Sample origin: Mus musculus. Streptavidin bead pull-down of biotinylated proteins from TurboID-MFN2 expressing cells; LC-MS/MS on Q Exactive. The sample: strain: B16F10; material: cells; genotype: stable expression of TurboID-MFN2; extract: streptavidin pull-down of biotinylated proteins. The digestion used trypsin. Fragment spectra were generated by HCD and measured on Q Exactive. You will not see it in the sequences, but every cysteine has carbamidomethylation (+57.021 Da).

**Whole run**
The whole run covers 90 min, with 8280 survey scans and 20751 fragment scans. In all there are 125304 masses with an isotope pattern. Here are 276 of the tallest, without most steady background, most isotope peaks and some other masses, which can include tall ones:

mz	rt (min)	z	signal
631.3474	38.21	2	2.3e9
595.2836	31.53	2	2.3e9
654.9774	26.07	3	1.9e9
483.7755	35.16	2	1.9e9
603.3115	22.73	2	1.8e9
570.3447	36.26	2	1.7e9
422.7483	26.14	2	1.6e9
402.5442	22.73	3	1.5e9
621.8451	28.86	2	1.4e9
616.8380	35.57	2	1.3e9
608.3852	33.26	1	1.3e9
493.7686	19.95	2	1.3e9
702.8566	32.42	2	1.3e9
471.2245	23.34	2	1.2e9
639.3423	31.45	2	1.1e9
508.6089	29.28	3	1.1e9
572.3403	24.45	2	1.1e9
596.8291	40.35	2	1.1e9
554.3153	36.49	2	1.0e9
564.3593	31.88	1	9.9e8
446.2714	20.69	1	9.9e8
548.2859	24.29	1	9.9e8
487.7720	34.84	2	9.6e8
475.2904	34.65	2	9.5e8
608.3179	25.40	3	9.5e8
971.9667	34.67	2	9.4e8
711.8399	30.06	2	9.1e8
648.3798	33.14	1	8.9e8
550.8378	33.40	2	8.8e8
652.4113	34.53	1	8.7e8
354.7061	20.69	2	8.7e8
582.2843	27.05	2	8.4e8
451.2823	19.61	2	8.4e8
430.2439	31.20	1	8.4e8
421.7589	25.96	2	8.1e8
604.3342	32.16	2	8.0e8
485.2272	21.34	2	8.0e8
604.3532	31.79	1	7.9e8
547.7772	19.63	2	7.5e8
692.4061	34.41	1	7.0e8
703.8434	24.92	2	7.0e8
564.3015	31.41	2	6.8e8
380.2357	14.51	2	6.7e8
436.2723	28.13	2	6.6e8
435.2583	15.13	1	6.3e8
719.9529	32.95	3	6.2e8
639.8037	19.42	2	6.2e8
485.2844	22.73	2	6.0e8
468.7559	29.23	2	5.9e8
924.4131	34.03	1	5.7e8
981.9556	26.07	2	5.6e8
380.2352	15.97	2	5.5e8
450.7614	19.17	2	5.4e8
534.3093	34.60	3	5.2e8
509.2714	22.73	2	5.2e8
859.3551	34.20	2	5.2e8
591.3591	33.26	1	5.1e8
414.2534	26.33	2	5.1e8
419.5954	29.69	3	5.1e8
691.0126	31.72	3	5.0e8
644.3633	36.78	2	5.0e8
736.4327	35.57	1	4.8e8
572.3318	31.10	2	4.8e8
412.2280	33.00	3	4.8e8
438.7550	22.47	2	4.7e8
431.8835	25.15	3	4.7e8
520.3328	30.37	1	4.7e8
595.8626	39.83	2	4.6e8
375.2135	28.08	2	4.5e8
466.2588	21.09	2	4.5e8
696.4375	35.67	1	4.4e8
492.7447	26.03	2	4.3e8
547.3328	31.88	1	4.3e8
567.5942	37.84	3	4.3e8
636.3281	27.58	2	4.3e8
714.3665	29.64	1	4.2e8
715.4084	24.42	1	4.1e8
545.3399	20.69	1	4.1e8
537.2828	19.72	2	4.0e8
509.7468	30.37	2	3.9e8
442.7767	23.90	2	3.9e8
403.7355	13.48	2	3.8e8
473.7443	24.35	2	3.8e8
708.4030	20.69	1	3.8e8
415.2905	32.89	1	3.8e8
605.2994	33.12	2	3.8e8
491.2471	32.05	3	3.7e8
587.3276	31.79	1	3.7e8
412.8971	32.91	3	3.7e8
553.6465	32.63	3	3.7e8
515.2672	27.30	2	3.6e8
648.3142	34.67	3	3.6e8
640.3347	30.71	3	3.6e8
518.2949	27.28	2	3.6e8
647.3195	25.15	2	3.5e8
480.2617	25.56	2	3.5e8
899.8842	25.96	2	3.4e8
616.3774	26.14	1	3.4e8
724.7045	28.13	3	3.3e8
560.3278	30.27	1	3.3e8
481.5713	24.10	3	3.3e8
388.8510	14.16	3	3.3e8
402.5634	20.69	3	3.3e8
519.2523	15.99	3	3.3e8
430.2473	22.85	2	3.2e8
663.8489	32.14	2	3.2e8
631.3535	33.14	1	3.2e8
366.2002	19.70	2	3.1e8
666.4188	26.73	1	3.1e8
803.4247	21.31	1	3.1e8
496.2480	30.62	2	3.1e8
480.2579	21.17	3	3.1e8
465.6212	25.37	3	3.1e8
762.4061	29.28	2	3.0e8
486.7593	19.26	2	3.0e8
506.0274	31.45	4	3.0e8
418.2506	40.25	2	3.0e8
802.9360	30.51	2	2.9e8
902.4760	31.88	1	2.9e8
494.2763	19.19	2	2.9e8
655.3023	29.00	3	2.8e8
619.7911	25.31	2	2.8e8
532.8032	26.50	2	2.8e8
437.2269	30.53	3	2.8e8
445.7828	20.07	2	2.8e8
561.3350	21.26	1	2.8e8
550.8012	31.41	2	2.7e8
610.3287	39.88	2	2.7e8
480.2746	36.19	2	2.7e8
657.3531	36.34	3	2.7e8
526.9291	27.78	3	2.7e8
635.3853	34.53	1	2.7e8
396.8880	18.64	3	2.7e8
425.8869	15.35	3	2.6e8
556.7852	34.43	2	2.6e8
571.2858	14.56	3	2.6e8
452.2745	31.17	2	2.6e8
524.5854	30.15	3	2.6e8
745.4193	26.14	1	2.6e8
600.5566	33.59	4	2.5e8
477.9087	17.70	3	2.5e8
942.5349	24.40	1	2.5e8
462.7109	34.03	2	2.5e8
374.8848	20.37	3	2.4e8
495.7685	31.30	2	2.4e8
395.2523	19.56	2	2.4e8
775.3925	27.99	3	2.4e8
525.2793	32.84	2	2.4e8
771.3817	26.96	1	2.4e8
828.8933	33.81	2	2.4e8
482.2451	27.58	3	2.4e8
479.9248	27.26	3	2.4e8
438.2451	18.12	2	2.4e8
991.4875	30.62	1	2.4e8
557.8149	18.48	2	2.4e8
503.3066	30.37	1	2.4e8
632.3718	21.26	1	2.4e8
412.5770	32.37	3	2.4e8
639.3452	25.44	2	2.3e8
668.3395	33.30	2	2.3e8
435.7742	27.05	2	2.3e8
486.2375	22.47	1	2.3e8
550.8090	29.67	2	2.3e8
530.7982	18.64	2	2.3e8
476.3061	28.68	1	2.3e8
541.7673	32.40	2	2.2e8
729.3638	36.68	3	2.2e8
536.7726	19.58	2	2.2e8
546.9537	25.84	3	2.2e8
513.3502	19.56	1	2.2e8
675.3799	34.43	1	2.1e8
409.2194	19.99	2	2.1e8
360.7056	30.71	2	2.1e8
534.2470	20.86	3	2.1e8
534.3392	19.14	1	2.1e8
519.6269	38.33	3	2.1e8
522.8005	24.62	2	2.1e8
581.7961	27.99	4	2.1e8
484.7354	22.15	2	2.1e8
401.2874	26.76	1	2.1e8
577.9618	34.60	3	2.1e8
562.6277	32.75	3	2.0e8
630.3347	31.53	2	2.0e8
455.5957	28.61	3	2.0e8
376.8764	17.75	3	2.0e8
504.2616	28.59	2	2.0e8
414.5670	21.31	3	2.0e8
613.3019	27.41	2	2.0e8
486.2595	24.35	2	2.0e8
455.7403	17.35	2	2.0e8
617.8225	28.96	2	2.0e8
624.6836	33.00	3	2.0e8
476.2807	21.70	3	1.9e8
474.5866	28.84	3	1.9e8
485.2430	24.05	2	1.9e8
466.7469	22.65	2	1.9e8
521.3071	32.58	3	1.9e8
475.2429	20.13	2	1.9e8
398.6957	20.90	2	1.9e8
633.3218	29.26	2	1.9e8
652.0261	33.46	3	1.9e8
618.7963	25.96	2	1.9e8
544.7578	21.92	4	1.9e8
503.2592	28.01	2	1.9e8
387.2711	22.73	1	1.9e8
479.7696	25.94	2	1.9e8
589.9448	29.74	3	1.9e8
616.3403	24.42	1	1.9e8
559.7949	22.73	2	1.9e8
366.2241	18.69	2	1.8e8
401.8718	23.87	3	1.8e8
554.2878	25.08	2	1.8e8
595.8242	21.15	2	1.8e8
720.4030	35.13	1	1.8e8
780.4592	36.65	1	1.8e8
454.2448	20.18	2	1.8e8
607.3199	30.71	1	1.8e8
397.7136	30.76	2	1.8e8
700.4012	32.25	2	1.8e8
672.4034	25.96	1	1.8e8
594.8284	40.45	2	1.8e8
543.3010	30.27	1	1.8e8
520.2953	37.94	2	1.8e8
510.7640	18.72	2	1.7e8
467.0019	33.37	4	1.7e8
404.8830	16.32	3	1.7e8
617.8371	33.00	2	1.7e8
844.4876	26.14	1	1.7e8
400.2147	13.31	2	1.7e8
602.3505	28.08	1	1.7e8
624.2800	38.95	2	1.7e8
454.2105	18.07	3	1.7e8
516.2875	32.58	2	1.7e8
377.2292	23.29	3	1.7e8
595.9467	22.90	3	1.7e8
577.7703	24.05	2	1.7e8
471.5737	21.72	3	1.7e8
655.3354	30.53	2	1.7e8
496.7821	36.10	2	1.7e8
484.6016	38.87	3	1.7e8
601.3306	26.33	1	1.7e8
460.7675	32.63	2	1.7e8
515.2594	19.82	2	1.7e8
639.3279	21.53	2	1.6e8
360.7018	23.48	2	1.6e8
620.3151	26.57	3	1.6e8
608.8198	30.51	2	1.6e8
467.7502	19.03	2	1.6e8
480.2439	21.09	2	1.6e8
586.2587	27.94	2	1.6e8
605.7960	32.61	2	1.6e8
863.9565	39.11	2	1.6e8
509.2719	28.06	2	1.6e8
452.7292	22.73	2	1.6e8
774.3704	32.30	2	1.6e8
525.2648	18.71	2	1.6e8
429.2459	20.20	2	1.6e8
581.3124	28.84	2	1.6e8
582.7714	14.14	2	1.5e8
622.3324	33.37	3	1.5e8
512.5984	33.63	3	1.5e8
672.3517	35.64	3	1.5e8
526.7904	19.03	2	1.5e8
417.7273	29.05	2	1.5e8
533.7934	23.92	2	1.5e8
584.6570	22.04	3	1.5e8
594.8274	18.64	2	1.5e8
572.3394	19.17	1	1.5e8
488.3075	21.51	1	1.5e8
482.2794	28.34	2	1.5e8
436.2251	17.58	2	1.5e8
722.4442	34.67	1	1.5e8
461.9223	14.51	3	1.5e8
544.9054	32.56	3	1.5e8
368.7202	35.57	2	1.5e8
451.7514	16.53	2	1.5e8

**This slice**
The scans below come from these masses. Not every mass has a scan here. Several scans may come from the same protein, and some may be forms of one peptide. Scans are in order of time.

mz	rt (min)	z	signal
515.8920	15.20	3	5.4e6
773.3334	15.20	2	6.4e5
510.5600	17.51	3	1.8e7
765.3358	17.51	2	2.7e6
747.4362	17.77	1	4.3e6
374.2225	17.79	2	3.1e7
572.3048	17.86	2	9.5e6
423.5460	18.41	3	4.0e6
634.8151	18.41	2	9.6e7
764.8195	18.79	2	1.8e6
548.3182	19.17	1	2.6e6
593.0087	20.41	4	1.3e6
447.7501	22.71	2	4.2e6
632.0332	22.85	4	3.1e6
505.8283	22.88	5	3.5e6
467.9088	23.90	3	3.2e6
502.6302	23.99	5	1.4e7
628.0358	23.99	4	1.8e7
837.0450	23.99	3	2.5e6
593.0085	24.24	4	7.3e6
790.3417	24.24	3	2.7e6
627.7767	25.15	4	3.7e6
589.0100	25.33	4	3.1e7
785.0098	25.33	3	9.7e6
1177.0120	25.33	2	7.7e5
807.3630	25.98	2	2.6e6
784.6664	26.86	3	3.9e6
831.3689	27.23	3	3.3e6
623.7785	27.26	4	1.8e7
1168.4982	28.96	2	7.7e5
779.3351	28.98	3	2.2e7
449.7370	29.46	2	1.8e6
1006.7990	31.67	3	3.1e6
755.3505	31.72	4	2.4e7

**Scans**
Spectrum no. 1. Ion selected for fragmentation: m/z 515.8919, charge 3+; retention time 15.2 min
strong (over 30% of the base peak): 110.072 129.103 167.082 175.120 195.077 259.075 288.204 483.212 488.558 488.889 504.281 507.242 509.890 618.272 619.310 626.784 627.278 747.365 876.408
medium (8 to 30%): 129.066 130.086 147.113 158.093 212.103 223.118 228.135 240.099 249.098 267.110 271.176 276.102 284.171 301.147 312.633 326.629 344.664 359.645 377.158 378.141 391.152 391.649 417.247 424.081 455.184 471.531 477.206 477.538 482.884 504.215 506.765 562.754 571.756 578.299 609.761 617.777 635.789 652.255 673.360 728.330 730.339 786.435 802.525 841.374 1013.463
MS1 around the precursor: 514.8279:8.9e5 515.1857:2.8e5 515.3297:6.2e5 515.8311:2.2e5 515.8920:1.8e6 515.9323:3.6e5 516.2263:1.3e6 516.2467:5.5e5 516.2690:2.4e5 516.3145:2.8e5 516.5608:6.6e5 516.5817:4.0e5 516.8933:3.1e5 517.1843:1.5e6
Candidate: QM[+15.9949]QEHEQDSELR
ID confidence: confident, 99%
Source protein: Serine/threonine-protein kinase TAO1 (Taok1, Q5F2E8)
Assignments:
175.120	y1
288.204	y2
417.247	y3
504.281	y4
619.310	y5
747.365	y6
876.408	y7
1013.463	y8
507.242	y8(2+)
571.756	y9(2+)
635.789	y10(2+)
276.102	b2
158.093	y1-NH3
271.176	y2-NH3
730.339	y6-NH3
562.754	y9-H2O(2+)
626.784	y10-H2O(2+)
627.278	y10-NH3(2+)
212.103	b2-CH4SO
259.075	b2-NH3
652.255	b5-H2O
326.629	b5-H2O(2+)
391.152	b6-H2O(2+)
455.184	b7-H2O(2+)
509.890	precursor-H2O(3+)
249.098	internal EH-H2O
267.110	internal EH
110.072	imm(H)

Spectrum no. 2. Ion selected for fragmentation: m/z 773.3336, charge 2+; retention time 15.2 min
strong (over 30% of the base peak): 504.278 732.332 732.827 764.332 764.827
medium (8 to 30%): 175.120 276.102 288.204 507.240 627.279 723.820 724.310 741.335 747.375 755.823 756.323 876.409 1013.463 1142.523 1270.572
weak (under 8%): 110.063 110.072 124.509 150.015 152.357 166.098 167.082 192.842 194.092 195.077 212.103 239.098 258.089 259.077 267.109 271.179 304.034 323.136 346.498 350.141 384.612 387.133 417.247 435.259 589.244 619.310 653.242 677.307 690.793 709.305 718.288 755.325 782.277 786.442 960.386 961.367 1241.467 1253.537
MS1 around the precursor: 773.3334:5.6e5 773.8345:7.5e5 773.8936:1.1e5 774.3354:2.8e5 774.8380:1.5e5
The same neutral mass as scan 1, at another charge and at about the same time. Shared peaks include scan 1's y2, y3, y4, y5, y6, y7, y8 and y8(2+).
Candidate: QM[+15.9949]QEHEQDSELR
ID confidence: confident, 99%
Source protein: Serine/threonine-protein kinase TAO1 (Taok1, Q5F2E8)
Assignments:
175.120	y1
288.204	y2
417.247	y3
504.278	y4
619.310	y5
747.375	y6
876.409	y7
1013.463	y8
507.240	y8(2+)
1142.523	y9
1270.572	y10
709.305	y11(2+)
276.102	b2
271.179	y2-NH3
1253.537	y10-NH3
627.279	y10-NH3(2+)
677.307	y11-CH4SO(2+)
212.103	b2-CH4SO
258.089	b2-H2O
259.077	b2-NH3
387.133	b3-NH3
653.242	b5-NH3
782.277	b6-NH3
741.335	precursor-CH4SO(2+)
764.332	precursor-H2O(2+)
764.827	precursor-NH3(2+)
267.109	internal EH
110.072	imm(H)

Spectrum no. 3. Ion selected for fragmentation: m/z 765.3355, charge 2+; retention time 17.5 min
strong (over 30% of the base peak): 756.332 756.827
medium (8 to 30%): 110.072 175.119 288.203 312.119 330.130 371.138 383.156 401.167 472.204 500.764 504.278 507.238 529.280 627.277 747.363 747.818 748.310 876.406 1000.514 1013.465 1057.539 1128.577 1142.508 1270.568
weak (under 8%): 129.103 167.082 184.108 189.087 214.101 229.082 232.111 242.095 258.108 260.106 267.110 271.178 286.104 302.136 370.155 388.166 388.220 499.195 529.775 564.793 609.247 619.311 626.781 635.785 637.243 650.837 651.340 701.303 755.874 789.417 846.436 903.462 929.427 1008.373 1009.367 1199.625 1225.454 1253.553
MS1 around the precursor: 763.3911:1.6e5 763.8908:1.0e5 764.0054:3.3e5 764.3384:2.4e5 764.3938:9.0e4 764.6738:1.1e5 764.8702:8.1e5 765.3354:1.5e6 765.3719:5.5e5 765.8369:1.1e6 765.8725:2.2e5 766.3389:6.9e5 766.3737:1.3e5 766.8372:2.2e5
Against scan 2, this peptide measures about 16.00 Da lighter. Recurring here: scan 2's y4, y5, y6, y7, y8, y8(2+), y9 and y10. Shifted by that mass, divided by the ion's charge: scan 2's b2 to 260.106, y11(2+) to 701.303.
Candidate: QMQEHEQDSELR
ID confidence: confident, 99%
Source protein: Serine/threonine-protein kinase TAO1 (Taok1, Q5F2E8)
Assignments:
175.119	y1
288.203	y2
504.278	y4
619.311	y5
747.363	y6
876.406	y7
1013.465	y8
507.238	y8(2+)
1142.508	y9
1270.568	y10
635.785	y10(2+)
701.303	y11(2+)
260.106	b2
388.166	b3
271.178	y2-NH3
626.781	y10-H2O(2+)
627.277	y10-NH3(2+)
242.095	b2-H2O
370.155	b3-H2O
371.138	b3-NH3
499.195	b4-H2O
637.243	b5-NH3
383.156	b6-H2O(2+)
1009.367	b8-NH3
1225.454	b10-NH3
232.111	a2
756.332	precursor-H2O(2+)
756.827	precursor-NH3(2+)
258.108	internal QE
267.110	internal EH
110.072	imm(H)

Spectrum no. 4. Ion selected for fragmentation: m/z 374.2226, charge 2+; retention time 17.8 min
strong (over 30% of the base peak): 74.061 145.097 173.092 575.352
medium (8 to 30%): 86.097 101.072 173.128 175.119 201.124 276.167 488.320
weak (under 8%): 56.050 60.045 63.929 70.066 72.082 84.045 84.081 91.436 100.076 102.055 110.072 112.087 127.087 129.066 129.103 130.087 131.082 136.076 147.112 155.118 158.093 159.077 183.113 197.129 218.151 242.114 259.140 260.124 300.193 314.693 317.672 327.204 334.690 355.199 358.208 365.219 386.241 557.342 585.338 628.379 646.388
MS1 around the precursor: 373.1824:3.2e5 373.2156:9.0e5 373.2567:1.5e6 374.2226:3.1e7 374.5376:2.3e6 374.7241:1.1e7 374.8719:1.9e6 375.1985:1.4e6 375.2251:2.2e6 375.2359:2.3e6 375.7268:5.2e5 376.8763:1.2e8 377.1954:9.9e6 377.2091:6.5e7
Candidate: TASLVTR
ID confidence: confident, 98%
Source protein: Serine/threonine-protein kinase TAO1 (Taok1, Q5F2E8)
Assignments:
175.119	y1
276.167	y2
488.320	y4
575.352	y5
646.388	y6
173.092	b2
260.124	b3
158.093	y1-NH3
259.140	y2-NH3
358.208	y3-NH3
557.342	y5-H2O
628.379	y6-H2O
314.693	y6-H2O(2+)
242.114	b3-H2O
355.199	b4-H2O
74.061	a1
145.097	a2
365.219	precursor-H2O(2+)
131.082	internal AS-CO
159.077	internal AS
173.128	internal SL-CO
183.113	internal SL-H2O
201.124	internal SL
300.193	internal SLV
60.045	imm(S)
72.082	imm(V)
86.097	imm(L/I)
112.087	imm(R-NH3)

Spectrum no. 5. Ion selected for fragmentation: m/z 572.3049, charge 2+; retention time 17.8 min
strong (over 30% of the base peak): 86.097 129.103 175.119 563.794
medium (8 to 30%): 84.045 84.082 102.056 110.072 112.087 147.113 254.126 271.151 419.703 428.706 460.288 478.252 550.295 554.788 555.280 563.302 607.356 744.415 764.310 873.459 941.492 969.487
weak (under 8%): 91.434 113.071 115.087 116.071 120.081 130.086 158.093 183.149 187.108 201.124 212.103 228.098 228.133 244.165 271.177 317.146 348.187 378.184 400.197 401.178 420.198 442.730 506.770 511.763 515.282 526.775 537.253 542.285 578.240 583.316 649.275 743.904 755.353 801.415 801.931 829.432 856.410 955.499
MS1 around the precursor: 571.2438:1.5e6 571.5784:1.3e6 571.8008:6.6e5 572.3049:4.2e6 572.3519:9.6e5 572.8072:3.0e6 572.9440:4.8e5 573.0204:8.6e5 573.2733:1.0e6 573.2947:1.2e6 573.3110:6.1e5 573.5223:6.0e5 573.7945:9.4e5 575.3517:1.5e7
Candidate: NREHFATIR
ID confidence: confident, 99%
Source protein: Serine/threonine-protein kinase TAO1 (Taok1, Q5F2E8)
Assignments:
175.119	y1
460.288	y4
607.356	y5
744.415	y6
873.459	y7
515.282	y8(2+)
271.151	b2
400.197	b3
537.253	b4
755.353	b6
378.184	b6(2+)
856.410	b7
428.706	b7(2+)
969.487	b8
158.093	y1-NH3
271.177	y2-NH3
506.770	y8-NH3(2+)
254.126	b2-NH3
419.703	b7-H2O(2+)
420.198	b7-NH3(2+)
941.492	a8
563.302	precursor-H2O(2+)
563.794	precursor-NH3(2+)
84.045	imm(E-H2O)
86.097	imm(L/I)
102.056	imm(E)
110.072	imm(H)
112.087	imm(R-NH3)
120.081	imm(F)
Probable co-eluting peptide: KTARPNSEAPLSGSEDADDSNK [z=4] - y1 147.113, y3 348.187, y5 578.240, y6 649.275, y7 764.310, b9 955.499

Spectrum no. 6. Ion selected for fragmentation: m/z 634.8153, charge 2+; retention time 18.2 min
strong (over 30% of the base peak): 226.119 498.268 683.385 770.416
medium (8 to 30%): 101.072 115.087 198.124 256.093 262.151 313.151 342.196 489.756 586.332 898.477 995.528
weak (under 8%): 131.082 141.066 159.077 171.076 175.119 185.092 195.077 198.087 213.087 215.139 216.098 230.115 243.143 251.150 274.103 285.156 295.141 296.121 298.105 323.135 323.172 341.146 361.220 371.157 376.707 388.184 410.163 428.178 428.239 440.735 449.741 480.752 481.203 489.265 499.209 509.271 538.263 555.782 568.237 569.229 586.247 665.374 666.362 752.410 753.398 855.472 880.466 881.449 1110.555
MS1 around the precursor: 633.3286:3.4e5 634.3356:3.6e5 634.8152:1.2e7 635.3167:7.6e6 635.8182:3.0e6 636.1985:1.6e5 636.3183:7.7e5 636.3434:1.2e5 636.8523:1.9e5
Candidate: ASDPQSPPQVSR
ID confidence: confident, 99%
Source protein: Serine/threonine-protein kinase TAO1 (Taok1, Q5F2E8)
Assignments:
175.119	y1
262.151	y2
361.220	y3
586.332	y5
683.385	y6
342.196	y6(2+)
770.416	y7
898.477	y8
449.741	y8(2+)
995.528	y9
498.268	y9(2+)
1110.555	y10
555.782	y10(2+)
159.077	b2
274.103	b3
371.157	b4
586.247	b6
665.374	y6-H2O
666.362	y6-NH3
752.410	y7-H2O
376.707	y7-H2O(2+)
880.466	y8-H2O
881.449	y8-NH3
440.735	y8-H2O(2+)
489.265	y9-H2O(2+)
489.756	y9-NH3(2+)
141.066	b2-H2O
256.093	b3-H2O
481.203	b5-H2O
568.237	b6-H2O
131.082	a2
185.092	internal SP
198.087	internal QS-H2O
198.124	internal PQ-CO
213.087	internal DP
216.098	internal QS
226.119	internal PQ
295.141	internal PQS-H2O
313.151	internal PQS
323.172	internal PPQ
341.146	internal DPQ
428.178	internal SDPQ
509.271	internal PPQVS
101.072	imm(Q)

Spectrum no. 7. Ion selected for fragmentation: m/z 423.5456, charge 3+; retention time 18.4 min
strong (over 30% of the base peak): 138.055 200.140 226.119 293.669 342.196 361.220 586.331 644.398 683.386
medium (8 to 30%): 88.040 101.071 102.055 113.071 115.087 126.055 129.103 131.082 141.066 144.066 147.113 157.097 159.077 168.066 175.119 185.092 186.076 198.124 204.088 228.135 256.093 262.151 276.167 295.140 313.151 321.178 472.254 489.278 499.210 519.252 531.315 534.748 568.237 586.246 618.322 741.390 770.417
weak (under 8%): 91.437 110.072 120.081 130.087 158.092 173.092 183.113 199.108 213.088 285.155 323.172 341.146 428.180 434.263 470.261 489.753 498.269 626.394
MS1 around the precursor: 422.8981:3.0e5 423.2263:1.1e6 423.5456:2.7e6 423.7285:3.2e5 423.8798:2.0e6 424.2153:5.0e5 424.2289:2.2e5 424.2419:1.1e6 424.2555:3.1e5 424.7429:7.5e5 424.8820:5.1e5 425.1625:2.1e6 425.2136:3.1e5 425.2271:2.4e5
The same neutral mass as scan 6, in a different charge state and at about the same time. Shared peaks include scan 6's y1, y2, y3, y5, y6, y6(2+), y7 and y9(2+).
Candidate: ASDPQSPPQVSR
ID confidence: confident, 99%
Source protein: Serine/threonine-protein kinase TAO1 (Taok1, Q5F2E8)
Assignments:
175.119	y1
262.151	y2
361.220	y3
489.278	y4
586.331	y5
293.669	y5(2+)
683.386	y6
342.196	y6(2+)
770.417	y7
498.269	y9(2+)
159.077	b2
499.210	b5
586.246	b6
158.092	y1-NH3
472.254	y4-NH3
285.155	y5-NH3(2+)
489.753	y9-NH3(2+)
141.066	b2-H2O
256.093	b3-H2O
568.237	b6-H2O
131.082	a2
157.097	internal SP-CO
185.092	internal SP
198.124	internal PQ-CO
200.140	internal QV-CO
213.088	internal DP
226.119	internal PQ
228.135	internal QV
295.140	internal PQS-H2O
313.151	internal PQS
323.172	internal PPQ
341.146	internal DPQ
428.180	internal SDPQ
88.040	imm(D)
101.071	imm(Q)

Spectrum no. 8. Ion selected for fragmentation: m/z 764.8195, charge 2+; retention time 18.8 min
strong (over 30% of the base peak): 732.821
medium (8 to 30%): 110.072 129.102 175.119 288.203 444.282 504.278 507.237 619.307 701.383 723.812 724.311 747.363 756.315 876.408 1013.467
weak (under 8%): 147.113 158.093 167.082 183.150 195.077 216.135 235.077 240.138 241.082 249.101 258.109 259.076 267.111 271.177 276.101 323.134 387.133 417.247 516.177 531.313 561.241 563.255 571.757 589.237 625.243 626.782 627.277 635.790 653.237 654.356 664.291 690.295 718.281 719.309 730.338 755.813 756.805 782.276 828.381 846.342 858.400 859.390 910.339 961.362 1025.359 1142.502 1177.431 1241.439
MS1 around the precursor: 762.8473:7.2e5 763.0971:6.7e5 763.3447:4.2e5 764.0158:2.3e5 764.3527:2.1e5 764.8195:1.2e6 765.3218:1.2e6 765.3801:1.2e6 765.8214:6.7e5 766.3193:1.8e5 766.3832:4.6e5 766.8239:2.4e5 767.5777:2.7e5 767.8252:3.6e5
Compared with scan 2, this peptide measures about 17.03 Da lighter. Shared peaks include scan 2's y3, y4, y5, y6, y7, y8, y8(2+) and y9. Shifted by that mass: scan 2's b2 to 259.076.
Candidate: [-17.0265]-QM[+15.9949]QEHEQDSELR
ID confidence: confident, 99%
Source protein: Serine/threonine-protein kinase TAO1 (Taok1, Q5F2E8)
Assignments:
175.119	y1
288.203	y2
417.247	y3
504.278	y4
619.307	y5
747.363	y6
876.408	y7
1013.467	y8
507.237	y8(2+)
1142.502	y9
571.757	y9(2+)
635.790	y10(2+)
259.076	b2
387.133	b3
516.177	b4
653.237	b5
782.276	b6
910.339	b7
1025.359	b8
1241.439	b10
158.093	y1-NH3
271.177	y2-NH3
730.338	y6-NH3
858.400	y7-H2O
859.390	y7-NH3
626.782	y10-H2O(2+)
627.277	y10-NH3(2+)
195.077	b2-CH4SO
323.134	b3-CH4SO
589.237	b5-CH4SO
718.281	b6-CH4SO
846.342	b7-CH4SO
961.362	b8-CH4SO
625.243	a5
732.821	precursor-CH4SO(2+)
755.813	precursor-H2O(2+)
756.315	precursor-NH3(2+)
249.101	internal EH-H2O
258.109	internal QE
267.111	internal EH
276.101	internal M[+15.9949]Q
110.072	imm(H)

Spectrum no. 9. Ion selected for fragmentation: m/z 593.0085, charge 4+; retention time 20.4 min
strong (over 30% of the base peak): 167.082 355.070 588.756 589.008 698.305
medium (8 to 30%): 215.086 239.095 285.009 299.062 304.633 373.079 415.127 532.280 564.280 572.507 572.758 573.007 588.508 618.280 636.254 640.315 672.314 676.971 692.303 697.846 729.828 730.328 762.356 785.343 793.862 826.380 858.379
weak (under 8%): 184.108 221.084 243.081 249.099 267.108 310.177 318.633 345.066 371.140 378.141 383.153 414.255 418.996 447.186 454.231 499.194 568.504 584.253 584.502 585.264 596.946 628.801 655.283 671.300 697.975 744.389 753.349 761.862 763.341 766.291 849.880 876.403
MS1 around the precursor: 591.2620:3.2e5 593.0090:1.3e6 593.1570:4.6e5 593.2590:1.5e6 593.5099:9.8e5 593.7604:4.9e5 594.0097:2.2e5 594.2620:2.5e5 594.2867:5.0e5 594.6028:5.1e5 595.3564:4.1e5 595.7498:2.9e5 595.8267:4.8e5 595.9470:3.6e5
Candidate: QMQEHEQDSELREQM[+15.9949]SGYK
ID confidence: confident, 99%
Source protein: Serine/threonine-protein kinase TAO1 (Taok1, Q5F2E8)
Assignments:
310.177	y2
454.231	y4
564.280	y9(2+)
628.801	y10(2+)
672.314	y11(2+)
729.828	y12(2+)
793.862	y13(2+)
618.280	y15(3+)
532.280	y9-CH4SO(2+)
640.315	y11-CH4SO(2+)
761.862	y13-CH4SO(2+)
785.343	y13-NH3(2+)
243.081	b2-NH3
371.140	b3-NH3
499.194	b4-H2O
636.254	b5-H2O
318.633	b5-H2O(2+)
766.291	b6-NH3
383.153	b6-H2O(2+)
447.186	b7-H2O(2+)
588.508	precursor-H2O(4+)
588.756	precursor-NH3(4+)
589.008	precursor-NH3(4+) isotope
730.328	y12(2+) isotope

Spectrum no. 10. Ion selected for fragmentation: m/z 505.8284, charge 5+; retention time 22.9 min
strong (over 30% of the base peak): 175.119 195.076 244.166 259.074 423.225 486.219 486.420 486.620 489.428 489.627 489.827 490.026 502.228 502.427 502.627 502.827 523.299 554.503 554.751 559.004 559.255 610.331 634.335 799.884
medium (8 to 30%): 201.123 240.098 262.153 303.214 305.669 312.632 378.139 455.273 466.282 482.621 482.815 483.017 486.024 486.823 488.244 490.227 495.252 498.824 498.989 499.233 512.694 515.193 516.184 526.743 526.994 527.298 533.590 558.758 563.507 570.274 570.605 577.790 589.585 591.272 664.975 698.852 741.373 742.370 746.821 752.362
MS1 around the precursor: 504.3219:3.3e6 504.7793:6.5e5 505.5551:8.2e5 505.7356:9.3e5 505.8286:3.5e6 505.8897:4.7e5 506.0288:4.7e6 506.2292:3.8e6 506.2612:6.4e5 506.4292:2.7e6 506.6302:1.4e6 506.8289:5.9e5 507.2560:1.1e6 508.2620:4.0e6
Candidate: QM[+15.9949]QEHEQDSELREQMSGYKR
ID confidence: confident, 99%
Source protein: Serine/threonine-protein kinase TAO1 (Taok1, Q5F2E8)
Assignments:
175.119	y1
303.214	y2
466.282	y3
523.299	y4
262.153	y4(2+)
610.331	y5
305.669	y5(2+)
741.373	y6
577.790	y9(2+)
634.335	y10(2+)
423.225	y10(3+)
698.852	y11(2+)
742.370	y12(2+)
495.252	y12(3+)
799.884	y13(2+)
533.590	y13(3+)
664.975	y16(3+)
259.074	b2-NH3
515.193	b4-H2O
512.694	b8-H2O(2+)
502.228	precursor-H2O(5+)
502.427	precursor-NH3(5+)
527.298	internal LREQ
502.627	precursor-NH3(5+) isotope
502.827	precursor-NH3(5+) 2nd isotope

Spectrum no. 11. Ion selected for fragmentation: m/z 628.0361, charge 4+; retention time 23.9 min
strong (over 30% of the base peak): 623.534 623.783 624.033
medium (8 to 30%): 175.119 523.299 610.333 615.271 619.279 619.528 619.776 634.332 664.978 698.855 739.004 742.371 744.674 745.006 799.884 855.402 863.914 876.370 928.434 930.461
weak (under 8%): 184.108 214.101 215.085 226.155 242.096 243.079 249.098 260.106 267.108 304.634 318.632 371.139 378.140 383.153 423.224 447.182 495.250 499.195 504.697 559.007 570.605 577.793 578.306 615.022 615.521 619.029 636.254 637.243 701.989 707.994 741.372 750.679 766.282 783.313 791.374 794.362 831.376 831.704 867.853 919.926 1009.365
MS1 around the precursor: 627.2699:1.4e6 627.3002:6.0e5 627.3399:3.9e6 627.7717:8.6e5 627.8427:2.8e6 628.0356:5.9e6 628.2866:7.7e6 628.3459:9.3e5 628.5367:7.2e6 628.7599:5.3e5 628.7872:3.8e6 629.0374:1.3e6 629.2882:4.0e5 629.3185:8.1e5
Against scan 10, this peptide measures about 15.99 Da lighter. The peaks in common include that scan's y9(2+), y10(2+), y10(3+), y11(2+), y12(2+), y12(3+), y13(2+) and y16(3+).
Candidate: QMQEHEQDSELREQMSGYKR
ID confidence: confident, 99%
Source protein: Serine/threonine-protein kinase TAO1 (Taok1, Q5F2E8)
Assignments:
175.119	y1
523.299	y4
610.333	y5
741.372	y6
577.793	y9(2+)
634.332	y10(2+)
423.224	y10(3+)
698.855	y11(2+)
742.371	y12(2+)
495.250	y12(3+)
799.884	y13(2+)
863.914	y14(2+)
928.434	y15(2+)
664.978	y16(3+)
707.994	y17(3+)
750.679	y18(3+)
794.362	y19(3+)
260.106	b2
783.313	b6
791.374	y13-NH3(2+)
855.402	y14-NH3(2+)
919.926	y15-NH3(2+)
242.096	b2-H2O
243.079	b2-NH3
371.139	b3-NH3
499.195	b4-H2O
636.254	b5-H2O
637.243	b5-NH3
318.632	b5-H2O(2+)
766.282	b6-NH3
383.153	b6-H2O(2+)
447.182	b7-H2O(2+)
1009.365	b8-NH3
504.697	b8-H2O(2+)
876.370	b14-NH3(2+)
623.534	precursor-H2O(4+)
623.783	precursor-NH3(4+)
249.098	internal EH-H2O
267.108	internal EH
624.033	precursor-NH3(4+) isotope

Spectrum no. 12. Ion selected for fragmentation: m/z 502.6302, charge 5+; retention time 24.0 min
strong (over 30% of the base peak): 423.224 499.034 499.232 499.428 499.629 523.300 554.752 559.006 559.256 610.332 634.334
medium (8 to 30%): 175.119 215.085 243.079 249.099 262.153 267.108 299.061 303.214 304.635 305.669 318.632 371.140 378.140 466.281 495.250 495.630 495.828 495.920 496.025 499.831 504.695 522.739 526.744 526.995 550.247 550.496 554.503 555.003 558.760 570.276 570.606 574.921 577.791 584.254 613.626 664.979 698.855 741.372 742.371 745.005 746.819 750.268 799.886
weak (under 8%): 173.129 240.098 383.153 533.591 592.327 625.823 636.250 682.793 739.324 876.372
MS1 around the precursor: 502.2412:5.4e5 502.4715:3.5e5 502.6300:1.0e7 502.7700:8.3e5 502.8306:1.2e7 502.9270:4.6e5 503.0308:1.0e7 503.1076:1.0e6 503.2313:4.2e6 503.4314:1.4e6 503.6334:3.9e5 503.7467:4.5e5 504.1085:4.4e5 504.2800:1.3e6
The same neutral mass as scan 11, at another charge and at about the same time. Shared peaks include that scan's y9(2+), y10(2+), y10(3+), y11(2+), y12(2+), y12(3+), y13(2+) and y16(3+).
Candidate: QMQEHEQDSELREQMSGYKR
ID confidence: confident, 99%
Source protein: Serine/threonine-protein kinase TAO1 (Taok1, Q5F2E8)
Assignments:
175.119	y1
303.214	y2
466.281	y3
523.300	y4
262.153	y4(2+)
610.332	y5
305.669	y5(2+)
741.372	y6
577.791	y9(2+)
634.334	y10(2+)
423.224	y10(3+)
698.855	y11(2+)
742.371	y12(2+)
495.250	y12(3+)
799.886	y13(2+)
533.591	y13(3+)
664.979	y16(3+)
592.327	y5-H2O
625.823	y10-NH3(2+)
243.079	b2-NH3
371.140	b3-NH3
636.250	b5-H2O
318.632	b5-H2O(2+)
383.153	b6-H2O(2+)
504.695	b8-H2O(2+)
876.372	b14-NH3(2+)
499.034	precursor-H2O(5+)
249.099	internal EH-H2O
267.108	internal EH
499.232	precursor-H2O(5+) isotope
499.428	precursor-H2O(5+) 2nd isotope
499.629	precursor-H2O(5+) 3rd isotope

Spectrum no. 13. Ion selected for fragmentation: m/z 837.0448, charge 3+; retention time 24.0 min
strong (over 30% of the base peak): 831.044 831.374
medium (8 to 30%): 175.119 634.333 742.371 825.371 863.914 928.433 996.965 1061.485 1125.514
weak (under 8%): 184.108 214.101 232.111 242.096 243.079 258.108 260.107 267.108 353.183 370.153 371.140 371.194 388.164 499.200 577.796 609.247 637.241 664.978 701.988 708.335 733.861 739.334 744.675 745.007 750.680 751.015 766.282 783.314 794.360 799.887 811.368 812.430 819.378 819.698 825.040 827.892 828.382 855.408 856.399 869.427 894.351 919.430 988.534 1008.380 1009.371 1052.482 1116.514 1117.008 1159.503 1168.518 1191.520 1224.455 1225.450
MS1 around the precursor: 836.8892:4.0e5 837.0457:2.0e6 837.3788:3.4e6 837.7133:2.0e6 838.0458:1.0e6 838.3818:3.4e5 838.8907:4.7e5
Same neutral mass as scan 12, at another charge and at about the same time. The peaks in common include scan 12's y1, y9(2+), y10(2+), y12(2+) and y13(2+).
Candidate: QMQEHEQDSELREQMSGYKR
ID confidence: confident, 99%
Source protein: Serine/threonine-protein kinase TAO1 (Taok1, Q5F2E8)
Assignments:
175.119	y1
371.194	y6(2+)
869.427	y7
577.796	y9(2+)
634.333	y10(2+)
742.371	y12(2+)
799.887	y13(2+)
863.914	y14(2+)
928.433	y15(2+)
996.965	y16(2+)
1061.485	y17(2+)
1125.514	y18(2+)
750.680	y18(3+)
794.360	y19(3+)
260.107	b2
388.164	b3
783.314	b6
733.861	y12-NH3(2+)
855.408	y14-NH3(2+)
919.430	y15-H2O(2+)
1052.482	y17-H2O(2+)
1116.514	y18-H2O(2+)
1117.008	y18-NH3(2+)
242.096	b2-H2O
243.079	b2-NH3
370.153	b3-H2O
371.140	b3-NH3
499.200	b4-H2O
637.241	b5-NH3
766.282	b6-NH3
894.351	b7-NH3
1008.380	b8-H2O
1009.371	b8-NH3
1224.455	b10-H2O
1225.450	b10-NH3
1159.503	b19-NH3(2+)
232.111	a2
831.044	precursor-H2O(3+)
831.374	precursor-NH3(3+)
258.108	internal QE
267.108	internal EH
751.015	y18(3+) isotope

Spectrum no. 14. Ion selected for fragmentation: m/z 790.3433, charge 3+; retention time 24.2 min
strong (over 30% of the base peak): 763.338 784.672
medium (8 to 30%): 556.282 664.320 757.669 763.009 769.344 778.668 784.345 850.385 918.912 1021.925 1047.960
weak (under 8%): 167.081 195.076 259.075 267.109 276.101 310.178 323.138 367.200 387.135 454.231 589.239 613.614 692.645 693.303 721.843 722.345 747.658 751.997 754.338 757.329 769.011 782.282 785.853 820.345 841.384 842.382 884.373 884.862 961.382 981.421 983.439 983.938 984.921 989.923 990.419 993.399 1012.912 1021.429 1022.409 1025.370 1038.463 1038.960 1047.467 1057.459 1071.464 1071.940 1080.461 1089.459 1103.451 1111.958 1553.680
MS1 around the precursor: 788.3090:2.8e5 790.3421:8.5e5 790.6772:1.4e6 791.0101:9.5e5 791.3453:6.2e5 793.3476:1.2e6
Compared with scan 10, this peptide measures about 156.10 Da lighter. Shifted by that mass, divided by the ion's charge: that scan's y3 to 310.178 (y2 here), y4 to 367.200 (y3 here), y5 to 454.231 (y4 here), y10(2+) to 556.282 (y9(2+) here), y12(2+) to 664.320 (y11(2+) here).
Candidate: QM[+15.9949]QEHEQDSELREQMSGYK
ID confidence: confident, 99%
Source protein: Serine/threonine-protein kinase TAO1 (Taok1, Q5F2E8)
Assignments:
310.178	y2
367.200	y3
454.231	y4
842.382	y7
556.282	y9(2+)
664.320	y11(2+)
721.843	y12(2+)
785.853	y13(2+)
850.385	y14(2+)
918.912	y15(2+)
983.439	y16(2+)
1047.467	y17(2+)
747.658	y18(3+)
276.101	b2
1111.958	b18(2+)
1553.680	y13-NH3
841.384	y14-H2O(2+)
1038.463	y17-H2O(2+)
1038.960	y17-NH3(2+)
259.075	b2-NH3
387.135	b3-NH3
782.282	b6-NH3
1025.370	b8-NH3
820.345	b13-NH3(2+)
884.373	b14-NH3(2+)
993.399	b16-NH3(2+)
1021.429	b17-H2O(2+)
1021.925	b17-NH3(2+)
1103.451	b18-NH3(2+)
769.011	precursor-CH4SO(3+)
784.345	precursor-H2O(3+)
784.672	precursor-NH3(3+)
267.109	internal EH
722.345	y12(2+) isotope
769.344	precursor-CH4SO(3+) isotope
983.938	y16(2+) isotope

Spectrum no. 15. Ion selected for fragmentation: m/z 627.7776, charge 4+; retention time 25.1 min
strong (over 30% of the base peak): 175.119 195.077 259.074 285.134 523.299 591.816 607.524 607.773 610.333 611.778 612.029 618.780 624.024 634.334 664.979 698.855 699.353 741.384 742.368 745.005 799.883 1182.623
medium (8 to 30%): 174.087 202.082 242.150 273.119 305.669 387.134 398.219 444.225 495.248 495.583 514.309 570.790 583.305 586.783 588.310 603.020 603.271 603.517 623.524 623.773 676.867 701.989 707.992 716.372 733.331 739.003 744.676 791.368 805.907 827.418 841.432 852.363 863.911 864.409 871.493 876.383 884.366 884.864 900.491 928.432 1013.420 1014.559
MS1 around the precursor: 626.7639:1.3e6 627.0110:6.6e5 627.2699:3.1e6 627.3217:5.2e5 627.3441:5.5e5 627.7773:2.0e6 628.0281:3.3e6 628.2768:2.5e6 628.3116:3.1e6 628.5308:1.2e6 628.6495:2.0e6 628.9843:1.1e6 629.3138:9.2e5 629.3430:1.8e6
Relative to scan 10, the neutral mass is about 17.02 Da lighter. The peaks in common include scan 10's y5, y5(2+), y10(2+), y11(2+), y12(2+), y12(3+), y13(2+) and y16(3+).
Candidate: [-17.0265]-QM[+15.9949]QEHEQDSELREQMSGYKR
ID confidence: confident, 99%
Source protein: Serine/threonine-protein kinase TAO1 (Taok1, Q5F2E8)
Assignments:
175.119	y1
523.299	y4
610.333	y5
305.669	y5(2+)
634.334	y10(2+)
698.855	y11(2+)
742.368	y12(2+)
495.248	y12(3+)
799.883	y13(2+)
863.911	y14(2+)
928.432	y15(2+)
664.979	y16(3+)
707.992	y17(3+)
259.074	b2
387.134	b3
884.366	b14(2+)
791.368	y13-NH3(2+)
195.077	b2-CH4SO
611.778	precursor-CH4SO(4+)
623.524	precursor-NH3(4+)
495.583	y12(3+) isotope
612.029	precursor-CH4SO(4+) isotope
623.773	precursor-NH3(4+) isotope
624.024	precursor-NH3(4+) 2nd isotope
699.353	y11(2+) isotope
864.409	y14(2+) isotope
884.864	b14(2+) isotope

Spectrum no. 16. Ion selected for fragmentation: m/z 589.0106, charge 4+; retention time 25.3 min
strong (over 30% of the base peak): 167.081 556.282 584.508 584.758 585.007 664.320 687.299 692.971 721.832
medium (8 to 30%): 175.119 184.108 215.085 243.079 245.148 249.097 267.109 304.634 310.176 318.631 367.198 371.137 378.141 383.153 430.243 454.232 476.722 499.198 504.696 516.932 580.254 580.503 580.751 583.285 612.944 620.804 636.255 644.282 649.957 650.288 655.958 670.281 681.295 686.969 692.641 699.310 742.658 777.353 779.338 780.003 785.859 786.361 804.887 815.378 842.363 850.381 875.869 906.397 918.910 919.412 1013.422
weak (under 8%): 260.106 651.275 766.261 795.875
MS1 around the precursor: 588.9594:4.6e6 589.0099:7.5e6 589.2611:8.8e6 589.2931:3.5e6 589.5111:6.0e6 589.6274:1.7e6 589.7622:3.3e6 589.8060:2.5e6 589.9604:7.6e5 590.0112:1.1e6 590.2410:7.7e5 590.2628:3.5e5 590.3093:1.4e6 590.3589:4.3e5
Against scan 9, this peptide measures about 15.99 Da lighter. Shared peaks include scan 9's y2 and y4. Shifted by that mass, divided by the ion's charge: scan 9's y9(2+) to 556.282, y10(2+) to 620.804, y11(2+) to 664.320, y12(2+) to 721.832, y13(2+) to 785.859.
Candidate: QMQEHEQDSELREQMSGYK
ID confidence: confident, 99%
Source protein: Serine/threonine-protein kinase TAO1 (Taok1, Q5F2E8)
Assignments:
310.176	y2
367.198	y3
454.232	y4
842.363	y7
556.282	y9(2+)
620.804	y10(2+)
664.320	y11(2+)
721.832	y12(2+)
785.859	y13(2+)
850.381	y14(2+)
918.910	y15(2+)
612.944	y15(3+)
655.958	y16(3+)
260.106	b2
777.353	y13-NH3(2+)
243.079	b2-NH3
371.137	b3-NH3
499.198	b4-H2O
636.255	b5-H2O
318.631	b5-H2O(2+)
383.153	b6-H2O(2+)
504.696	b8-H2O(2+)
875.869	b14-H2O(2+)
1013.422	b17-H2O(2+)
584.508	precursor-H2O(4+)
584.758	precursor-NH3(4+)
249.097	internal EH-H2O
267.109	internal EH
585.007	precursor-NH3(4+) isotope
786.361	y13(2+) isotope
919.412	y15(2+) isotope

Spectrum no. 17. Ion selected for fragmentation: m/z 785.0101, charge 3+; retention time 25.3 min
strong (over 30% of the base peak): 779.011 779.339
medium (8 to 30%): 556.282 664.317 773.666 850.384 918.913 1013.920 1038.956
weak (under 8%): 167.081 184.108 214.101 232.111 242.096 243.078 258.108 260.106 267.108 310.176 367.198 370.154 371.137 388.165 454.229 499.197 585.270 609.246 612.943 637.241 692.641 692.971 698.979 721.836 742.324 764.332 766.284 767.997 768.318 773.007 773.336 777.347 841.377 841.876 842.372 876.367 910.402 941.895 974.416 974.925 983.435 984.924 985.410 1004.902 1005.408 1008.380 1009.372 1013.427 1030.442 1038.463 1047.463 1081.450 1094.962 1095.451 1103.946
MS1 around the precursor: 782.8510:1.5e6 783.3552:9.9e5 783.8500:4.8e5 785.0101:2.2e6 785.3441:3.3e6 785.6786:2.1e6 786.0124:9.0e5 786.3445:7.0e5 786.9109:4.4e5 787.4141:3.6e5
Same neutral mass as scan 16, in a different charge state and at about the same time. Recurring here: scan 16's y3, y4, y7, y9(2+), y11(2+), y12(2+), y14(2+) and y15(2+).
Candidate: QMQEHEQDSELREQMSGYK
ID confidence: confident, 99%
Source protein: Serine/threonine-protein kinase TAO1 (Taok1, Q5F2E8)
Assignments:
310.176	y2
367.198	y3
454.229	y4
585.270	y5
842.372	y7
556.282	y9(2+)
664.317	y11(2+)
721.836	y12(2+)
850.384	y14(2+)
918.913	y15(2+)
983.435	y16(2+)
1047.463	y17(2+)
742.324	y18(3+)
260.106	b2
388.165	b3
777.347	y13-NH3(2+)
841.377	y14-H2O(2+)
841.876	y14-NH3(2+)
910.402	y15-NH3(2+)
974.925	y16-NH3(2+)
1038.463	y17-H2O(2+)
1038.956	y17-NH3(2+)
242.096	b2-H2O
243.078	b2-NH3
370.154	b3-H2O
371.137	b3-NH3
499.197	b4-H2O
637.241	b5-NH3
766.284	b6-NH3
1008.380	b8-H2O
1009.372	b8-NH3
876.367	b14-NH3(2+)
941.895	b15-NH3(2+)
985.410	b16-NH3(2+)
1013.427	b17-H2O(2+)
1013.920	b17-NH3(2+)
1094.962	b18-H2O(2+)
1095.451	b18-NH3(2+)
232.111	a2
779.011	precursor-H2O(3+)
779.339	precursor-NH3(3+)
258.108	internal QE
267.108	internal EH

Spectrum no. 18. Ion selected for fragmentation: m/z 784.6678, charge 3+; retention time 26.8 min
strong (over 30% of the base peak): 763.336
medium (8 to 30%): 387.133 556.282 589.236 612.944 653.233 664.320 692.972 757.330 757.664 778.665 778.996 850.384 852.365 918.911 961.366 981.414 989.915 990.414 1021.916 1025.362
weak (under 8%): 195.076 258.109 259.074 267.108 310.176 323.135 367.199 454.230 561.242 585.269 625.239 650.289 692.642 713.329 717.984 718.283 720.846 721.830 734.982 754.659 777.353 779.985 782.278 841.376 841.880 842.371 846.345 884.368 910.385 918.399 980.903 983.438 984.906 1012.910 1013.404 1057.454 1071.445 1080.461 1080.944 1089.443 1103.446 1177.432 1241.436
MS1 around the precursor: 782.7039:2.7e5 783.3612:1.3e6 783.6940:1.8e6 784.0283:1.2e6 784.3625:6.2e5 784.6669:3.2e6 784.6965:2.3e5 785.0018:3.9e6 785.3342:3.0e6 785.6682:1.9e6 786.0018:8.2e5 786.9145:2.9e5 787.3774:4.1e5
Against scan 14, this peptide measures about 17.03 Da lighter. Shared peaks include scan 14's y4, y7, y9(2+), y11(2+), y12(2+), y14(2+), y15(2+) and y16(2+). Moved by the same mass, divided by the ion's charge: scan 14's b2 to 259.074, b18(2+) to 1103.446.
Candidate: [-17.0265]-QM[+15.9949]QEHEQDSELREQMSGYK
ID confidence: confident, 99%
Source protein: Serine/threonine-protein kinase TAO1 (Taok1, Q5F2E8)
Assignments:
310.176	y2
367.199	y3
454.230	y4
585.269	y5
713.329	y6
842.371	y7
556.282	y9(2+)
664.320	y11(2+)
721.830	y12(2+)
850.384	y14(2+)
918.911	y15(2+)
983.438	y16(2+)
259.074	b2
387.133	b3
653.233	b5
782.278	b6
1025.362	b8
1241.436	b10
884.368	b14(2+)
1021.916	b17(2+)
1103.446	b18(2+)
777.353	y13-NH3(2+)
841.376	y14-H2O(2+)
195.076	b2-CH4SO
323.135	b3-CH4SO
589.236	b5-CH4SO
718.283	b6-CH4SO
961.366	b8-CH4SO
1177.432	b10-CH4SO
1012.910	b17-H2O(2+)
1013.404	b17-NH3(2+)
625.239	a5
763.336	precursor-CH4SO(3+)
778.665	precursor-H2O(3+)
778.996	precursor-NH3(3+)
258.109	internal QE
267.108	internal EH
841.880	y14-H2O(2+) isotope

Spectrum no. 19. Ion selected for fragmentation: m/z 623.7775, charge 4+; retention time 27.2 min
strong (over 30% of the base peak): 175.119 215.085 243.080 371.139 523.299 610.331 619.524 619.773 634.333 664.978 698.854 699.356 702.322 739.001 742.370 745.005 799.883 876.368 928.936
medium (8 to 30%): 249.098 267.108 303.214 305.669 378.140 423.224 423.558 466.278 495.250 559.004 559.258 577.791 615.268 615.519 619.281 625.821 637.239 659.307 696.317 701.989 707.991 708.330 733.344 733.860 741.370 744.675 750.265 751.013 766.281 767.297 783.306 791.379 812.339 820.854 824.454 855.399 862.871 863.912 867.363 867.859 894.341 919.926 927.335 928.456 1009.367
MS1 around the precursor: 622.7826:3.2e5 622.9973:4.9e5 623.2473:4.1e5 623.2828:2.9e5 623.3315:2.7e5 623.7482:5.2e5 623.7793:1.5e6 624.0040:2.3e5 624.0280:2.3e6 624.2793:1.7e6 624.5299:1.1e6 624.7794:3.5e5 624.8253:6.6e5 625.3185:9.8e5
Compared with scan 15, this peptide measures about 16.00 Da lighter. The peaks in common include scan 15's y10(2+), y11(2+), y12(2+), y12(3+), y13(2+), y14(2+), y16(3+) and y17(3+). Shifted by that mass, divided by the ion's charge: scan 15's b2 to 243.080, b3 to 371.139, b14(2+) to 876.368.
Candidate: [-17.0265]-QMQEHEQDSELREQMSGYKR
ID confidence: confident, 99%
Source protein: Serine/threonine-protein kinase TAO1 (Taok1, Q5F2E8)
Assignments:
175.119	y1
303.214	y2
466.278	y3
523.299	y4
610.331	y5
305.669	y5(2+)
741.370	y6
577.791	y9(2+)
634.333	y10(2+)
423.224	y10(3+)
698.854	y11(2+)
742.370	y12(2+)
495.250	y12(3+)
799.883	y13(2+)
863.912	y14(2+)
664.978	y16(3+)
707.991	y17(3+)
243.080	b2
371.139	b3
637.239	b5
766.281	b6
894.341	b7
1009.367	b8
812.339	b13(2+)
876.368	b14(2+)
625.821	y10-NH3(2+)
733.860	y12-NH3(2+)
855.399	y14-NH3(2+)
919.926	y15-NH3(2+)
867.363	b14-H2O(2+)
867.859	b14-NH3(2+)
215.085	a2
619.524	precursor-NH3(4+)
249.098	internal EH-H2O
267.108	internal EH
423.558	y10(3+) isotope
619.773	precursor-NH3(4+) isotope
699.356	y11(2+) isotope
708.330	y17(3+) isotope

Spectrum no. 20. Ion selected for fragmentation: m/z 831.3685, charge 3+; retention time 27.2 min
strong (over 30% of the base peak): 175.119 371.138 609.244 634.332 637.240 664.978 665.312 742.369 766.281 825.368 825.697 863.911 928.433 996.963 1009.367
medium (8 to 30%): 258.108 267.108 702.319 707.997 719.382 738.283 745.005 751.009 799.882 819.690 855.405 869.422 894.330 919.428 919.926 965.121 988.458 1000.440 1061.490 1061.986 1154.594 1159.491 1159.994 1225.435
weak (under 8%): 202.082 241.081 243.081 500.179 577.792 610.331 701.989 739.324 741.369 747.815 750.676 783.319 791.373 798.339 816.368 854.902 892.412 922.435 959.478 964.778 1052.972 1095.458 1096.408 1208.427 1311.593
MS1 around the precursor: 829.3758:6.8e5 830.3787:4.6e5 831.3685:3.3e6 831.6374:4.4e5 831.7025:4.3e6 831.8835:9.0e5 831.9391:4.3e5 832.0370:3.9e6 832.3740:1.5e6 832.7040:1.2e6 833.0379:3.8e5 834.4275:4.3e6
The same neutral mass as scan 19, in a different charge state and at about the same time. Recurring here: scan 19's y1, y5, y6, y9(2+), y10(2+), y12(2+), y13(2+) and y14(2+).
Candidate: [-17.0265]-QMQEHEQDSELREQMSGYKR
ID confidence: confident, 99%
Source protein: Serine/threonine-protein kinase TAO1 (Taok1, Q5F2E8)
Assignments:
175.119	y1
610.331	y5
741.369	y6
869.422	y7
577.792	y9(2+)
634.332	y10(2+)
742.369	y12(2+)
799.882	y13(2+)
863.911	y14(2+)
928.433	y15(2+)
996.963	y16(2+)
1061.490	y17(2+)
750.676	y18(3+)
243.081	b2
371.138	b3
500.179	b4
637.240	b5
766.281	b6
894.330	b7
1009.367	b8
1096.408	b9
1225.435	b10
747.815	b12(2+)
1095.458	b18(2+)
1159.491	b19(2+)
791.373	y13-NH3(2+)
854.902	y14-H2O(2+)
855.405	y14-NH3(2+)
919.428	y15-H2O(2+)
919.926	y15-NH3(2+)
988.458	y16-NH3(2+)
1052.972	y17-NH3(2+)
1208.427	b10-NH3
609.244	a5
738.283	a6
825.368	precursor-H2O(3+)
825.697	precursor-NH3(3+)
258.108	internal QE
267.108	internal EH
751.009	y18(3+) isotope
1061.986	y17(2+) isotope
1159.994	b19(2+) isotope

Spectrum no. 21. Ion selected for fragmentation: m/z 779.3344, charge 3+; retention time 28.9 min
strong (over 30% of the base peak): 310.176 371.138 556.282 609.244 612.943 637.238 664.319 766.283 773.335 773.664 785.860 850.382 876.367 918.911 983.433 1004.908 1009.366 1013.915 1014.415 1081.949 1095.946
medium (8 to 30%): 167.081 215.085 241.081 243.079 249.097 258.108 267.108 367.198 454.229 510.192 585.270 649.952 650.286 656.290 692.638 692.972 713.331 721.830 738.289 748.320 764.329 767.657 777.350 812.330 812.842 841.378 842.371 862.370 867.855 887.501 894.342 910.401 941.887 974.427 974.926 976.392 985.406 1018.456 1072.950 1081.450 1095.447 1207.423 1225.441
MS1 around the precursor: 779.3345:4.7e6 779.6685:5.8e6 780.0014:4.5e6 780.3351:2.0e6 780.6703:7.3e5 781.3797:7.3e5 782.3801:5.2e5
Against scan 18, the neutral mass is about 16.00 Da lighter. Shared peaks include scan 18's y6, y7, y9(2+), y11(2+), y12(2+), y14(2+), y15(2+) and y16(2+). Moved by the same mass: that scan's b2 to 243.079, b3 to 371.138, b5 to 637.238, b6 to 766.283, b8 to 1009.366.
Candidate: [-17.0265]-QMQEHEQDSELREQMSGYK
ID confidence: confident, 99%
Source protein: Serine/threonine-protein kinase TAO1 (Taok1, Q5F2E8)
Assignments:
310.176	y2
367.198	y3
454.229	y4
585.270	y5
713.331	y6
842.371	y7
556.282	y9(2+)
664.319	y11(2+)
721.830	y12(2+)
785.860	y13(2+)
850.382	y14(2+)
918.911	y15(2+)
983.433	y16(2+)
243.079	b2
371.138	b3
637.238	b5
766.283	b6
894.342	b7
1009.366	b8
1225.441	b10
876.367	b14(2+)
941.887	b15(2+)
985.406	b16(2+)
1013.915	b17(2+)
1095.447	b18(2+)
777.350	y13-NH3(2+)
841.378	y14-H2O(2+)
910.401	y15-NH3(2+)
974.427	y16-H2O(2+)
974.926	y16-NH3(2+)
1207.423	b10-H2O
867.855	b14-NH3(2+)
976.392	b16-H2O(2+)
1004.908	b17-H2O(2+)
215.085	a2
609.244	a5
738.289	a6
773.335	precursor-H2O(3+)
773.664	precursor-NH3(3+)
249.097	internal EH-H2O
258.108	internal QE
267.108	internal EH
510.192	internal HEQD
1014.415	b17(2+) isotope
1095.946	b18(2+) isotope

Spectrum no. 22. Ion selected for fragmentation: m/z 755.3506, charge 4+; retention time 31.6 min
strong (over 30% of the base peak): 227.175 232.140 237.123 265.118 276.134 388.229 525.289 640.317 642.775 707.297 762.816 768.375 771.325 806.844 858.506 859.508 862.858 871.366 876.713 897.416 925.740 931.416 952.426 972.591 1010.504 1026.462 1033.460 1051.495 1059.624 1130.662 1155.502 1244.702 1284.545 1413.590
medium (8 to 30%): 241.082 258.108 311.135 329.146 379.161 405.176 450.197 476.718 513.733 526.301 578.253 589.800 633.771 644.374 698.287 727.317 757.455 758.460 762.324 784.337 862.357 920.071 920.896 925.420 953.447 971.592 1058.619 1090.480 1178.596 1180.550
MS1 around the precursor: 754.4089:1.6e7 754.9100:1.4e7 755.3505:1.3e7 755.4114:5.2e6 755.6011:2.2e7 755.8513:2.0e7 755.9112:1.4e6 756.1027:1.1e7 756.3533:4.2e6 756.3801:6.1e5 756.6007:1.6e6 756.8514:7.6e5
Candidate: LLFQEAHNGPAVEAQEEEEEQDHGVGR
ID confidence: confident, 99%
Source protein: Serine/threonine-protein kinase TAO1 (Taok1, Q5F2E8)
Assignments:
232.140	y2
388.229	y4
525.289	y5
640.317	y6
768.375	y7
897.416	y8
1026.462	y9
513.733	y9(2+)
1155.502	y10
578.253	y10(2+)
1284.545	y11
642.775	y11(2+)
1413.590	y12
707.297	y12(2+)
771.325	y13(2+)
806.844	y14(2+)
871.366	y15(2+)
920.896	y16(2+)
1033.460	y19(2+)
1090.480	y20(2+)
727.317	y20(3+)
931.416	y25(3+)
227.175	b2
1010.504	b9
1178.596	b11
589.800	b11(2+)
633.771	y11-H2O(2+)
698.287	y12-H2O(2+)
762.324	y13-H2O(2+)
762.816	y13-NH3(2+)
862.357	y15-H2O(2+)
862.858	y15-NH3(2+)
258.108	internal QE
276.134	internal FQ
311.135	internal QEA-H2O
329.146	internal QEA
405.176	internal FQE

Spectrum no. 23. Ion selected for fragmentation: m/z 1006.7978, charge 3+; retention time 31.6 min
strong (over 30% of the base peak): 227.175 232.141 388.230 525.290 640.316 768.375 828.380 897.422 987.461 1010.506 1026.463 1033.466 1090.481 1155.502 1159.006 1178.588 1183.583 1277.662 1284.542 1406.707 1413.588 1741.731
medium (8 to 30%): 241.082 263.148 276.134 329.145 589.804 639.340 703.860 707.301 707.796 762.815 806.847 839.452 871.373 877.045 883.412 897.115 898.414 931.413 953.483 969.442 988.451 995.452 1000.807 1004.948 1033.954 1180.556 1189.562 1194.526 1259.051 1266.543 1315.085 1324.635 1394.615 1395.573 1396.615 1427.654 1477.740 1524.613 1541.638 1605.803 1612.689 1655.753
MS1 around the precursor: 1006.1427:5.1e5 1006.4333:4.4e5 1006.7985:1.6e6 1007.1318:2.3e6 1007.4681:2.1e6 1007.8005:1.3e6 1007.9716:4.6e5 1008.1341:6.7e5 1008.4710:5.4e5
The same neutral mass as scan 22, in a different charge state and at about the same time. The peaks in common include that scan's y11, y12, y12(2+), y14(2+), y15(2+), y19(2+), y20(2+) and y25(3+).
Candidate: LLFQEAHNGPAVEAQEEEEEQDHGVGR
ID confidence: confident, 99%
Source protein: Serine/threonine-protein kinase TAO1 (Taok1, Q5F2E8)
Assignments:
232.141	y2
388.230	y4
525.290	y5
263.148	y5(2+)
640.316	y6
768.375	y7
897.422	y8
1026.463	y9
1155.502	y10
1284.542	y11
1413.588	y12
707.301	y12(2+)
1541.638	y13
1612.689	y14
806.847	y14(2+)
1741.731	y15
871.373	y15(2+)
1004.948	y18(2+)
1033.466	y19(2+)
1090.481	y20(2+)
1159.006	y21(2+)
1194.526	y22(2+)
1259.051	y23(2+)
1396.615	y25(2+)
931.413	y25(3+)
227.175	b2
839.452	b7
953.483	b8
1010.506	b9
1178.588	b11
589.804	b11(2+)
1277.662	b12
639.340	b12(2+)
1406.707	b13
703.860	b13(2+)
1477.740	b14
1605.803	b15
1266.543	y11-H2O
1395.573	y12-H2O
1524.613	y13-NH3
762.815	y13-NH3(2+)
988.451	b18-NH3(2+)
1000.807	precursor-H2O(3+)
276.134	internal FQ
329.145	internal QEA
707.796	y12(2+) isotope

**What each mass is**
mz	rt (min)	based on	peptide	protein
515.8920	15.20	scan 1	QM[+15.9949]QEHEQDSELR	Taok1
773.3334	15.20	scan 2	QM[+15.9949]QEHEQDSELR	Taok1
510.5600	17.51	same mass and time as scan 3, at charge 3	QMQEHEQDSELR	Taok1
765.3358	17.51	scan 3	QMQEHEQDSELR	Taok1
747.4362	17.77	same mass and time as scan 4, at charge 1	TASLVTR	Taok1
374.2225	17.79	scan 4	TASLVTR	Taok1
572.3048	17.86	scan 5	NREHFATIR	Taok1
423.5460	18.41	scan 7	ASDPQSPPQVSR	Taok1
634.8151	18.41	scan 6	ASDPQSPPQVSR	Taok1
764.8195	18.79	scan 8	[-17.0265]-QM[+15.9949]QEHEQDSELR	Taok1
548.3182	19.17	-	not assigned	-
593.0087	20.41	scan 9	QMQEHEQDSELREQM[+15.9949]SGYK	Taok1
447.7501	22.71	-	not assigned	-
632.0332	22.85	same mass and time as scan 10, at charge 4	QM[+15.9949]QEHEQDSELREQMSGYKR	Taok1
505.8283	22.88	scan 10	QM[+15.9949]QEHEQDSELREQMSGYKR	Taok1
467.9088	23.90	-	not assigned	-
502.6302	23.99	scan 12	QMQEHEQDSELREQMSGYKR	Taok1
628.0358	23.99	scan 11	QMQEHEQDSELREQMSGYKR	Taok1
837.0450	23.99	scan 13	QMQEHEQDSELREQMSGYKR	Taok1
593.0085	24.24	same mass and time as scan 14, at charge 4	QM[+15.9949]QEHEQDSELREQMSGYK	Taok1
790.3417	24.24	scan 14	QM[+15.9949]QEHEQDSELREQMSGYK	Taok1
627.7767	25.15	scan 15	[-17.0265]-QM[+15.9949]QEHEQDSELREQMSGYKR	Taok1
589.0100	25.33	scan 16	QMQEHEQDSELREQMSGYK	Taok1
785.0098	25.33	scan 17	QMQEHEQDSELREQMSGYK	Taok1
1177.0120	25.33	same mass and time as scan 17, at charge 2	QMQEHEQDSELREQMSGYK	Taok1
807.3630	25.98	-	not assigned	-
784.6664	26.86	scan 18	[-17.0265]-QM[+15.9949]QEHEQDSELREQMSGYK	Taok1
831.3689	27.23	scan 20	[-17.0265]-QMQEHEQDSELREQMSGYKR	Taok1
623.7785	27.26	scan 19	[-17.0265]-QMQEHEQDSELREQMSGYKR	Taok1
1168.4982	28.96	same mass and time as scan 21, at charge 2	[-17.0265]-QMQEHEQDSELREQMSGYK	Taok1
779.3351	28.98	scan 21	[-17.0265]-QMQEHEQDSELREQMSGYK	Taok1
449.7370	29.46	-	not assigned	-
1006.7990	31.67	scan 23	LLFQEAHNGPAVEAQEEEEEQDHGVGR	Taok1
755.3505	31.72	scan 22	LLFQEAHNGPAVEAQEEEEEQDHGVGR	Taok1

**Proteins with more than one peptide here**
- Scans 1, 2, 3, 4, 5, 6, 7, 8, 9, 10, 11, 12, 13, 14, 15, 16, 17, 18, 19, 20, 21, 22 and 23: 7 peptides of Serine/threonine-protein kinase TAO1 (Taok1, Q5F2E8). These scans cover residues 315-341, 416-427 and 434-469 of its 1001 residues.